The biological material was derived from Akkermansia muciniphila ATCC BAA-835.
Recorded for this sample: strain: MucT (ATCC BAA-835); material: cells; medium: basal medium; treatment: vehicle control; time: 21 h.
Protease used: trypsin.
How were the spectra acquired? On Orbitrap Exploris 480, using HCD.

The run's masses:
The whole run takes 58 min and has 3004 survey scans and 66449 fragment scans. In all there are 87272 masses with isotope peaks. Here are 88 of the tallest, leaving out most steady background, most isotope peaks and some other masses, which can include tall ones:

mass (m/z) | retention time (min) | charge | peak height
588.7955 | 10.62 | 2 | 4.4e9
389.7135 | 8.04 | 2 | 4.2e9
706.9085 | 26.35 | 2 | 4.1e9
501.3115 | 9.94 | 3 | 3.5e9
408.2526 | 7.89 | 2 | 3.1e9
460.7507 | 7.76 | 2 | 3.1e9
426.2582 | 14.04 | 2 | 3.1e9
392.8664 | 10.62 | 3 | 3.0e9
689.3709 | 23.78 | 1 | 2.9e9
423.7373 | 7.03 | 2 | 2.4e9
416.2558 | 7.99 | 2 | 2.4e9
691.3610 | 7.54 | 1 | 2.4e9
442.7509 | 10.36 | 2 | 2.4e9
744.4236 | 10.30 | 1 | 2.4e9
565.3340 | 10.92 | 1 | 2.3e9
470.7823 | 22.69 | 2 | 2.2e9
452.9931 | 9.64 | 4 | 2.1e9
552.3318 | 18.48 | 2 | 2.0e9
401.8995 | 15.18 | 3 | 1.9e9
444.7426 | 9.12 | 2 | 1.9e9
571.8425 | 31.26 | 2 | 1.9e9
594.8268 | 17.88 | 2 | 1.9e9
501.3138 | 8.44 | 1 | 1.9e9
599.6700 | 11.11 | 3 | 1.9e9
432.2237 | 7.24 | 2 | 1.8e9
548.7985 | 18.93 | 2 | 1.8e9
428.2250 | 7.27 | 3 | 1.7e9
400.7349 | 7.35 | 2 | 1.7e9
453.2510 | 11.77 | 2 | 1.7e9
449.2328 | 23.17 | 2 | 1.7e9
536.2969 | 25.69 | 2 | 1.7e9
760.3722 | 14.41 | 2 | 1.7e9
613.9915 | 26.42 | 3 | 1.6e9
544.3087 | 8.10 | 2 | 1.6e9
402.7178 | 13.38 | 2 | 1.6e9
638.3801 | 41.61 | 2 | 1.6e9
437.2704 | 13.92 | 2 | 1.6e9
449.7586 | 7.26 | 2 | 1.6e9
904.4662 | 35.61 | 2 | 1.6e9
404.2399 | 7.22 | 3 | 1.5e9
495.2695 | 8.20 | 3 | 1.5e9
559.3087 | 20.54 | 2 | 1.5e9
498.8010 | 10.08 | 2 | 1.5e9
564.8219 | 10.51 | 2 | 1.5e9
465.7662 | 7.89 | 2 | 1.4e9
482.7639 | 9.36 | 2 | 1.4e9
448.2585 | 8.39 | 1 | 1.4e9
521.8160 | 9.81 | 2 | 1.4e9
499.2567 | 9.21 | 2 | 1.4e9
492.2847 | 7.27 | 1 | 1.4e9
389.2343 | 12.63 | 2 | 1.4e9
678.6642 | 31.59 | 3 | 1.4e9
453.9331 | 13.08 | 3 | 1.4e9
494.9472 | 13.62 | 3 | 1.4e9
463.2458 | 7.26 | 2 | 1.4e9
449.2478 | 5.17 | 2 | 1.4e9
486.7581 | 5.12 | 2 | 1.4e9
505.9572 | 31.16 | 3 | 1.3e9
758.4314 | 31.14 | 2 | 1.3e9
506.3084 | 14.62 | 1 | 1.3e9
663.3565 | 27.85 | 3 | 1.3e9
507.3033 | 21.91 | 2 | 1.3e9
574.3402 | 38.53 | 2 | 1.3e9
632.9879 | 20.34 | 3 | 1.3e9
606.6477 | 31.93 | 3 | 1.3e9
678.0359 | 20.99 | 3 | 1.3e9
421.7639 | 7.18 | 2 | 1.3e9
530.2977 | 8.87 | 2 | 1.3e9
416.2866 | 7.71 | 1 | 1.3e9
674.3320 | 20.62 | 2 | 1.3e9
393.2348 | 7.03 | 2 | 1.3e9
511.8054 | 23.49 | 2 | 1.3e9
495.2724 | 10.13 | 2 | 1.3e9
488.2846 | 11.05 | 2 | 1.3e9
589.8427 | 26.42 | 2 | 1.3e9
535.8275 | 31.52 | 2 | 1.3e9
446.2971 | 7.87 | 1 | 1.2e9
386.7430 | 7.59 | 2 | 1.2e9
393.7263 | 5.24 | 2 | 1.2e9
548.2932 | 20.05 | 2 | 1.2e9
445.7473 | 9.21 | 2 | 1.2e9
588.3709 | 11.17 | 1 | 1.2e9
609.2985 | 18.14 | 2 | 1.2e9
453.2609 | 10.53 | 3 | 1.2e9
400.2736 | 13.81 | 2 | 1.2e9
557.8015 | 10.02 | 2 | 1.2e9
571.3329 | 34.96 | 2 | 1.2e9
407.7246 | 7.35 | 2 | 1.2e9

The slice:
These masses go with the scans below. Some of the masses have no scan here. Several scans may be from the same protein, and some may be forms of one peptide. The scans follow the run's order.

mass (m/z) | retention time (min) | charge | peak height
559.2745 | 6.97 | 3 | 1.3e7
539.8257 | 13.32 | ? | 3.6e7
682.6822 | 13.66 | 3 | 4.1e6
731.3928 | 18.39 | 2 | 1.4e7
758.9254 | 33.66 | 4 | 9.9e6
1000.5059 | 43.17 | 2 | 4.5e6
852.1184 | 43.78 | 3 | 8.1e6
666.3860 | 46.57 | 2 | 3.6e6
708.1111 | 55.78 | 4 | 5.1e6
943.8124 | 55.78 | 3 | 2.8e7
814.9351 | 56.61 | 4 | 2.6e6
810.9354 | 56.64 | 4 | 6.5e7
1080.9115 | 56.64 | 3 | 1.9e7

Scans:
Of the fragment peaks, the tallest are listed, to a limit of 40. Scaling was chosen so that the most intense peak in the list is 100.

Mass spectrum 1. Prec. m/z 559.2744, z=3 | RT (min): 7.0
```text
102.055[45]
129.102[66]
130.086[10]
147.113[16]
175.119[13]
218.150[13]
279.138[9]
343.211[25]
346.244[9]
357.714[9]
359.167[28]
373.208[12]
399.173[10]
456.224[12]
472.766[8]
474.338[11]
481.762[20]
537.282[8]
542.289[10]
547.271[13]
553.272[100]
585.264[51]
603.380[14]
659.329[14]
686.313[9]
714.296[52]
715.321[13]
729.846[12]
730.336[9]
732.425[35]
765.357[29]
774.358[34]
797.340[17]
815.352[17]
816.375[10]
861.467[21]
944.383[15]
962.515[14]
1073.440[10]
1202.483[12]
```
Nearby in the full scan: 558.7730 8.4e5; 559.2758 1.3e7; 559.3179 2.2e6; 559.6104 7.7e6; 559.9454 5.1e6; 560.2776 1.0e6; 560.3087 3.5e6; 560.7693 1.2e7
Best hit: SRDPEETEEEKKAK, 99%
Source protein: SSS sodium solute transporter superfamily (Amuc_0970, B2UQR7)
Assigned peaks: {"102.06": "E immonium", "129.10": "y1-H2O", "130.09": "y1-NH3", "147.11": "y1", "218.15": "y2", "346.24": "y3", "357.71": "y6-H2O^2", "359.17": "b3", "399.17": "b7-H2O^2", "456.22": "b4", "474.34": "y4", "481.76": "y8^2", "537.28": "y9-H2O^2", "553.27": "precursor-H2O^3", "585.26": "b5", "603.38": "y5", "659.33": "y11^2", "729.85": "b12^2", "732.43": "y6", "765.36": "b13^2", "797.34": "b7-H2O", "815.35": "b7", "861.47": "y7", "962.52": "y8", "1073.44": "b9", "1202.48": "b10"}

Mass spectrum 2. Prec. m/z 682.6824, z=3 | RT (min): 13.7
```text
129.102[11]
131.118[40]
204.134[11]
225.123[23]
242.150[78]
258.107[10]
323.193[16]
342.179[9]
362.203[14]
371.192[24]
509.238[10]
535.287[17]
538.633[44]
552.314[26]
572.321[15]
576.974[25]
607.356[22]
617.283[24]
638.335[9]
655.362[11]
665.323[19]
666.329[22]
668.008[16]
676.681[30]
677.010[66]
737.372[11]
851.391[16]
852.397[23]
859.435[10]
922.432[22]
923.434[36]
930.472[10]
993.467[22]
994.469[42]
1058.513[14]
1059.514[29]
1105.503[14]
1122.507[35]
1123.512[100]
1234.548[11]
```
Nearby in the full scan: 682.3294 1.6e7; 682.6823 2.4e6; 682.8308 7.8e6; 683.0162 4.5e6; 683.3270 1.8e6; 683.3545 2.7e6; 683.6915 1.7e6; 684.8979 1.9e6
Best hit: TTDDKLNDRLNDRINSR, 60%
Source protein: Putative transcriptional regulator (Amuc_0329, B2UMW3), if the peptide is right
Assigned peaks: {"323.19": "y5^2", "572.32": "y9^2", "576.97": "y14^3", "676.68": "precursor-H2O^3", "677.01": "precursor-NH3^3", "1059.51": "b9"}
Further peaks fit a co-eluting peptide: LQEAADNLM[Oxidation]SAGK, charge 2, m/z 682.33; its peaks: y2 204.13, b2 242.15, y4 362.20, b3 371.19, y5 509.24, y8 851.39, y9 922.43, y10 993.47, y11 1122.51

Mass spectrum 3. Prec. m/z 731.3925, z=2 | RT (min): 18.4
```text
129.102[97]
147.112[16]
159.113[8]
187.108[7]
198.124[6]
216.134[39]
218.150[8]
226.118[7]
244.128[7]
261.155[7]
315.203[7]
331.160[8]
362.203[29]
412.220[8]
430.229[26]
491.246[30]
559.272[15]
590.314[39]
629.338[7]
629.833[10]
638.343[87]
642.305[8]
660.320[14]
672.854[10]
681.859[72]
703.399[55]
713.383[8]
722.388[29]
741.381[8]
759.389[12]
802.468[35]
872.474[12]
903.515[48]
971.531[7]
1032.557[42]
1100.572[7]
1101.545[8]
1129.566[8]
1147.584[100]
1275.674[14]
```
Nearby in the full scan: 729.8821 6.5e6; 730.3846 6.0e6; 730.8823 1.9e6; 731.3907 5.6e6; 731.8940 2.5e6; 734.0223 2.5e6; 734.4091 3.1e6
Best hit: YAAEIRKAEDPAK, 90%
Source protein: a variant or close relative of SSS sodium solute transporter superfamily (Amuc_0970, B2UQR7)
Assigned peaks: {"129.10": "y1-H2O", "147.11": "y1", "218.15": "y2", "315.20": "y3", "412.22": "y4-H2O", "430.23": "y4", "559.27": "y5", "722.39": "precursor-H2O^2", "741.38": "y7-NH3", "1032.56": "b9", "1129.57": "b10-H2O", "1147.58": "b10"}

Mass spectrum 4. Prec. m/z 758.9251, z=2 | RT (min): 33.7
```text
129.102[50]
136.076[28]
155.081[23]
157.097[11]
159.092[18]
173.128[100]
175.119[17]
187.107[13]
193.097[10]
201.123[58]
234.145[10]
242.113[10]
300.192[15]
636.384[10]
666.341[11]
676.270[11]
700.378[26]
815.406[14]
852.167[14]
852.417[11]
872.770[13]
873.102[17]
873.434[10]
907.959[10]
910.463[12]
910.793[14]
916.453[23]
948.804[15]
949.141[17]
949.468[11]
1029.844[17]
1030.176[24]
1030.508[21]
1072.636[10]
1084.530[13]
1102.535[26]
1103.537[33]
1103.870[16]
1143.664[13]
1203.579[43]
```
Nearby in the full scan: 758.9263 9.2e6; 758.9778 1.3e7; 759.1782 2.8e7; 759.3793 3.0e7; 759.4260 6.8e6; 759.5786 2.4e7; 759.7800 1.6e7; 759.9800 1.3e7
Best hit: no peptide assigned

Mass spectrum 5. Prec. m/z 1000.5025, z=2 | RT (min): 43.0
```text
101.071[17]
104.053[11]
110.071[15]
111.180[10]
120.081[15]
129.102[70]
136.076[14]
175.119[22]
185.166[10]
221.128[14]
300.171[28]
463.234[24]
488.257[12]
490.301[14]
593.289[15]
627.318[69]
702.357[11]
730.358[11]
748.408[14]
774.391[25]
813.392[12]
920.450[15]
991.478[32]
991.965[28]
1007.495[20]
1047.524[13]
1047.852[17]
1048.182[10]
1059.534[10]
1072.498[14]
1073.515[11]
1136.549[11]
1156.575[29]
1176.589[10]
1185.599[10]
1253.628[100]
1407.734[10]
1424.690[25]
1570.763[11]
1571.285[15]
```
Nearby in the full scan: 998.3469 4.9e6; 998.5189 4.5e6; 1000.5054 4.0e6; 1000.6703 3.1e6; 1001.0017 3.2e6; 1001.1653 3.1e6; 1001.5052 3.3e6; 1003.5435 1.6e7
Best hit: IWYLGNPPGIDSPGNPFR, 90%
Source protein: Permease YjgP/YjgQ family protein (Amuc_1510, B2UL58)
Assigned peaks: {"120.08": "F immonium", "136.08": "Y immonium", "175.12": "y1", "300.17": "b2", "463.23": "b3", "627.32": "y12^2", "730.36": "b6-NH3", "774.39": "y7", "1156.58": "y11", "1253.63": "y12", "1424.69": "y14"}

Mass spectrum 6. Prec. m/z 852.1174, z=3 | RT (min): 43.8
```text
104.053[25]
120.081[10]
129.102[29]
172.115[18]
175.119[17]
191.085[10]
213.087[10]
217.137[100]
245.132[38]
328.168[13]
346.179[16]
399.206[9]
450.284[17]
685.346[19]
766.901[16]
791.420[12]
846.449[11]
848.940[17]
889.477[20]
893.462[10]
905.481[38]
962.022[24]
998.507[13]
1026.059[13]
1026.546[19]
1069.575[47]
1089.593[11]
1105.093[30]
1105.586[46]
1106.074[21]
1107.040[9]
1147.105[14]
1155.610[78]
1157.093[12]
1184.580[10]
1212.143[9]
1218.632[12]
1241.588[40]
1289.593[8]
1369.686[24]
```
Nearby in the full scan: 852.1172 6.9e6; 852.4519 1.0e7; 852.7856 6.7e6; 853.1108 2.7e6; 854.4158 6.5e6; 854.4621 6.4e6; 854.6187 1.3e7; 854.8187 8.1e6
Best hit: MLTASQILDLVKGGEGYNVDFKR, 99%
Source protein: Putative transcriptional regulator (Amuc_0329, B2UMW3)
Assigned peaks: {"104.05": "M immonium", "120.08": "F immonium", "175.12": "y1", "217.14": "a2", "245.13": "b2", "328.17": "b3-H2O", "346.18": "b3", "399.21": "b4-H2O", "450.28": "y3", "685.35": "y12^2", "791.42": "y14^2", "846.45": "precursor-NH3^3", "848.94": "y15^2", "905.48": "y16^2", "962.02": "y17^2", "998.51": "y8", "1026.06": "y18^2", "1069.58": "y19^2", "1105.09": "y20^2", "1105.59": "y20^2 iso1", "1147.11": "y21-NH3^2", "1155.61": "y21^2", "1184.58": "y10", "1212.14": "y22^2", "1241.59": "y11", "1369.69": "y12"}

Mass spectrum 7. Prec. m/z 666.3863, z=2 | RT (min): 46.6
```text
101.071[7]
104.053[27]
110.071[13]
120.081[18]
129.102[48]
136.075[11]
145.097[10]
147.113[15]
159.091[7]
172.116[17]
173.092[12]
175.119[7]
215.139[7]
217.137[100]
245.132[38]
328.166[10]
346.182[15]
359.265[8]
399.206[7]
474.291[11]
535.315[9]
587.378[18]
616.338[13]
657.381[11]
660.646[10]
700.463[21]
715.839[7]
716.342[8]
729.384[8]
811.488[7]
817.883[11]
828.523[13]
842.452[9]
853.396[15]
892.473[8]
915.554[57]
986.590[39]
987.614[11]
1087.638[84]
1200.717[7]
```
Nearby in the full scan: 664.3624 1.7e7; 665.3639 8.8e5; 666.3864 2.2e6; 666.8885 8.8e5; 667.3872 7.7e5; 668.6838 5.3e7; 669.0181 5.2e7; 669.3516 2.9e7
Compared with scan 6, the neutral mass is about 1222.57 Da lighter. Recurring here: scan 6's b2 and b3. Shifted by that mass: scan 6's y12 to 147.11 (y1 here).
Best hit: MLTASQILDLVK, 99%
Source protein: Putative transcriptional regulator (Amuc_0329, B2UMW3)
Assigned peaks: {"101.07": "Q immonium", "104.05": "M immonium", "129.10": "y1-H2O", "145.10": "int(TA-CO)", "147.11": "y1", "173.09": "int(TA)", "215.14": "int(LT)", "217.14": "a2", "245.13": "b2", "328.17": "b3-H2O", "346.18": "b3", "359.27": "y3", "399.21": "b4-H2O", "474.29": "y4", "535.32": "y10-H2O^2", "587.38": "y5", "657.38": "precursor-H2O^2", "700.46": "y6", "811.49": "y7-NH3", "828.52": "y7", "915.55": "y8", "986.59": "y9", "1087.64": "y10", "1200.72": "y11"}

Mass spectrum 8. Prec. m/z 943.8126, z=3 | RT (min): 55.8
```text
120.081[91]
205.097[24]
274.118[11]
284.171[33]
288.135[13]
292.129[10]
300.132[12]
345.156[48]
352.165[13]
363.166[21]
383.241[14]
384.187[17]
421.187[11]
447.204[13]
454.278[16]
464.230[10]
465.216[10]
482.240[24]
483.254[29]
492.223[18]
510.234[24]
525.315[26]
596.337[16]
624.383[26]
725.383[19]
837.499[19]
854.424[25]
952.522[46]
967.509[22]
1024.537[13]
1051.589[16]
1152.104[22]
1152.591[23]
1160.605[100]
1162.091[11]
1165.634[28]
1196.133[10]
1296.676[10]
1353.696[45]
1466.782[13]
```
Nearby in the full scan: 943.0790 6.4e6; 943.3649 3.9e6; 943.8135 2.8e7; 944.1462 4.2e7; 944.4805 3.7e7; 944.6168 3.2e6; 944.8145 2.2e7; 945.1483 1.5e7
Best hit: FGFSAPGTQVLEELGMNVDNVVAAVHK, 99%
Source protein: Transketolase (Amuc_0530, B2UNZ8)
Assigned peaks: {"120.08": "F immonium", "205.10": "b2", "274.12": "int(GFS-H2O)", "284.17": "y2", "292.13": "int(GFS)", "352.17": "b3", "363.17": "int(GFSA)", "383.24": "y3", "384.19": "int(PGTQ)", "421.19": "b4-H2O", "454.28": "y4", "482.24": "a5", "483.25": "int(PGTQV)", "492.22": "b5-H2O", "510.23": "b5", "525.32": "y5", "596.34": "int(PGTQVL)", "624.38": "y6", "725.38": "y14-NH3^2", "837.50": "y8", "854.42": "y16-NH3^2", "952.52": "y9", "1024.54": "y19-NH3^2", "1051.59": "y10", "1160.61": "y22^2", "1165.63": "y11", "1196.13": "y23^2", "1296.68": "y12", "1353.70": "y13", "1466.78": "y14"}

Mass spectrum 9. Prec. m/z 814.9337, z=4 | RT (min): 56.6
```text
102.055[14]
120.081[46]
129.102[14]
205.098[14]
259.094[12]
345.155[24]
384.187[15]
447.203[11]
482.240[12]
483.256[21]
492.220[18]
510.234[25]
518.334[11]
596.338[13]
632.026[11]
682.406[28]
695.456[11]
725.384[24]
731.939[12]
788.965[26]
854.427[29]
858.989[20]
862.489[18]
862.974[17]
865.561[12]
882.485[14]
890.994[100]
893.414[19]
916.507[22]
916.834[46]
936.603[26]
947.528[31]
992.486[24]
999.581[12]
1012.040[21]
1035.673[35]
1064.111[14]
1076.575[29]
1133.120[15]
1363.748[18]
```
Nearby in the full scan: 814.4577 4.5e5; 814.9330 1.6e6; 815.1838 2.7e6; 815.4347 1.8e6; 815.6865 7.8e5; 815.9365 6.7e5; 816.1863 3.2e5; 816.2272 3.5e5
Best hit: FGFSAPGTQVLEELGM[Oxidation]NVDNVVAAVHKVLAK, 99%
Source protein: Transketolase (Amuc_0530, B2UNZ8)
Assigned peaks: {"102.06": "E immonium", "120.08": "F immonium", "129.10": "y1-H2O", "205.10": "b2", "259.09": "int(EE)", "384.19": "int(PGTQ)", "482.24": "a5", "483.26": "int(PGTQV)", "492.22": "b5-H2O", "510.23": "b5", "518.33": "y10^2", "596.34": "int(PGTQVL)", "632.03": "y18^3", "682.41": "y13^2", "695.46": "y6", "731.94": "y14^2", "788.97": "y15^2", "858.99": "y17-CH4SO^2", "862.49": "y16^2", "865.56": "y8", "882.49": "y17-NH3^2", "890.99": "y17^2", "893.41": "b9", "916.51": "y26^3", "916.83": "y26^3 iso1", "936.60": "y9", "947.53": "y18^2", "992.49": "b10", "1012.04": "y19^2", "1035.67": "y10", "1076.58": "y20^2", "1133.12": "y21^2"}

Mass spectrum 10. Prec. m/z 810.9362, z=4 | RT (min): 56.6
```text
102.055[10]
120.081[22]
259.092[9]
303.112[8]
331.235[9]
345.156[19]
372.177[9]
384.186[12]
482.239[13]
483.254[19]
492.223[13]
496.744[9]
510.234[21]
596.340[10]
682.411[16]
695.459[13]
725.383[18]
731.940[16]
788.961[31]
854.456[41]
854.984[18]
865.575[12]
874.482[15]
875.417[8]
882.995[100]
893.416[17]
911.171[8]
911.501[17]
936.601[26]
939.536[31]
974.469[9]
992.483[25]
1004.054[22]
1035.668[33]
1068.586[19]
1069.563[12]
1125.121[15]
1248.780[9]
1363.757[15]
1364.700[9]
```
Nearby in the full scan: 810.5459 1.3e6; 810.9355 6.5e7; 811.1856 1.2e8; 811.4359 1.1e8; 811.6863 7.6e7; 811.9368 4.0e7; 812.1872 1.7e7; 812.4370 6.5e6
Relative to scan 9, this peptide measures about 15.99 Da lighter. The peaks in common include scan 9's b9, b10, y6, y9, y10, y13^2, y14^2 and y15^2. Moved by the same mass, divided by the ion's charge: that scan's y17^2 to 883.00, y18^2 to 939.54, y19^2 to 1004.05, y20^2 to 1068.59, y21^2 to 1125.12.
Best hit: FGFSAPGTQVLEELGMNVDNVVAAVHKVLAK, 99%
Source protein: Transketolase (Amuc_0530, B2UNZ8)
Assigned peaks: {"102.06": "E immonium", "120.08": "F immonium", "259.09": "int(EE)", "303.11": "int(GMN)", "331.24": "y3", "372.18": "int(LEE)", "384.19": "int(PGTQ)", "482.24": "a5", "483.25": "int(PGTQV)", "492.22": "b5-H2O", "510.23": "b5", "596.34": "int(PGTQVL)", "682.41": "y13^2", "695.46": "y6", "731.94": "y14^2", "788.96": "y15^2", "874.48": "y17-NH3^2", "875.42": "b9-H2O", "883.00": "y17^2", "893.42": "b9", "911.17": "y26^3", "911.50": "y26^3 iso1", "936.60": "y9", "939.54": "y18^2", "974.47": "b10-H2O", "992.48": "b10", "1004.05": "y19^2", "1035.67": "y10", "1068.59": "y20^2", "1125.12": "y21^2", "1248.78": "y12"}

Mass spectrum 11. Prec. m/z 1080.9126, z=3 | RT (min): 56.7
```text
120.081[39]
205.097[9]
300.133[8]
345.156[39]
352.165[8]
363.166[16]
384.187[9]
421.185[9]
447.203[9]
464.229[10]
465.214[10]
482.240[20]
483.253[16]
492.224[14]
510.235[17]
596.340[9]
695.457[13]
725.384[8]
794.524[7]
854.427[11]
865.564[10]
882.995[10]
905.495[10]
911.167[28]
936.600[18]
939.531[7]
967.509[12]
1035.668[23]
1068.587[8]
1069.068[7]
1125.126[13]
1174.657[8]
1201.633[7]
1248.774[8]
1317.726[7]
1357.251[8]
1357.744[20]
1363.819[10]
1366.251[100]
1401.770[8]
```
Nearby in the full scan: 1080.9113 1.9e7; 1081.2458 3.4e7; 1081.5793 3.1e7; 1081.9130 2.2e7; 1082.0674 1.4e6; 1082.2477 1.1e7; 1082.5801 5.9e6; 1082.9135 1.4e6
Same neutral mass as scan 10, in a different charge state and at about the same time. The peaks in common include that scan's y6, y9, y10, y12, y17^2, y18^2, y20^2 and y21^2.
Best hit: FGFSAPGTQVLEELGMNVDNVVAAVHKVLAK, 99%
Source protein: Transketolase (Amuc_0530, B2UNZ8)
Assigned peaks: {"120.08": "F immonium", "205.10": "b2", "352.17": "b3", "363.17": "int(GFSA)", "384.19": "int(PGTQ)", "421.19": "b4-H2O", "482.24": "a5", "483.25": "int(PGTQV)", "492.22": "b5-H2O", "510.24": "b5", "596.34": "int(PGTQVL)", "695.46": "y6", "794.52": "y7", "865.56": "y8", "883.00": "y17^2", "936.60": "y9", "939.53": "y18^2", "1035.67": "y10", "1068.59": "y20^2", "1125.13": "y21^2", "1174.66": "y22^2", "1248.77": "y12", "1317.73": "y25^2", "1357.25": "y26-H2O^2", "1357.74": "y26-NH3^2", "1363.82": "y13", "1366.25": "y26^2", "1401.77": "y27^2"}

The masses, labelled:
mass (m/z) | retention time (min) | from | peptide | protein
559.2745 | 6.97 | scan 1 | SRDPEETEEEKKAK | SSS sodium solute transporter superfamily (B2UQR7)
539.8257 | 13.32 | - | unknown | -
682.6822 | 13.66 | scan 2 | TTDDKLNDRLNDRINSR (uncertain) | Putative transcriptional regulator (B2UMW3), if the peptide is right
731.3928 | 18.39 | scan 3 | YAAEIRKAEDPAK | a variant or close relative of SSS sodium solute transporter superfamily (B2UQR7)
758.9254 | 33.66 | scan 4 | unknown | -
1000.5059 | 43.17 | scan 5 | IWYLGNPPGIDSPGNPFR | Permease YjgP/YjgQ family protein (B2UL58)
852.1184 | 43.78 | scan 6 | MLTASQILDLVKGGEGYNVDFKR | Putative transcriptional regulator (B2UMW3)
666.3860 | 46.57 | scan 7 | MLTASQILDLVK | Putative transcriptional regulator (B2UMW3)
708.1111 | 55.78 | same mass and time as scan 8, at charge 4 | FGFSAPGTQVLEELGMNVDNVVAAVHK | Transketolase (B2UNZ8)
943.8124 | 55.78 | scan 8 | FGFSAPGTQVLEELGMNVDNVVAAVHK | Transketolase (B2UNZ8)
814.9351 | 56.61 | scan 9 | FGFSAPGTQVLEELGM[Oxidation]NVDNVVAAVHKVLAK | Transketolase (B2UNZ8)
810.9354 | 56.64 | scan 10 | FGFSAPGTQVLEELGMNVDNVVAAVHKVLAK | Transketolase (B2UNZ8)
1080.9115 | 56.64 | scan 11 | FGFSAPGTQVLEELGMNVDNVVAAVHKVLAK | Transketolase (B2UNZ8)

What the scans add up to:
- Scans 1 and 3: 2 peptides of SSS sodium solute transporter superfamily (Amuc_0970, B2UQR7) or of its close relatives.
- Scans 6 and 7: 2 peptides of Putative transcriptional regulator (Amuc_0329, B2UMW3). These scans cover residues 1-23 of its 455 residues. Scan 2 may belong here too.
- Scans 8, 9, 10 and 11: 2 peptides of Transketolase (Amuc_0530, B2UNZ8). These scans cover residues 647-677 of its 677 residues.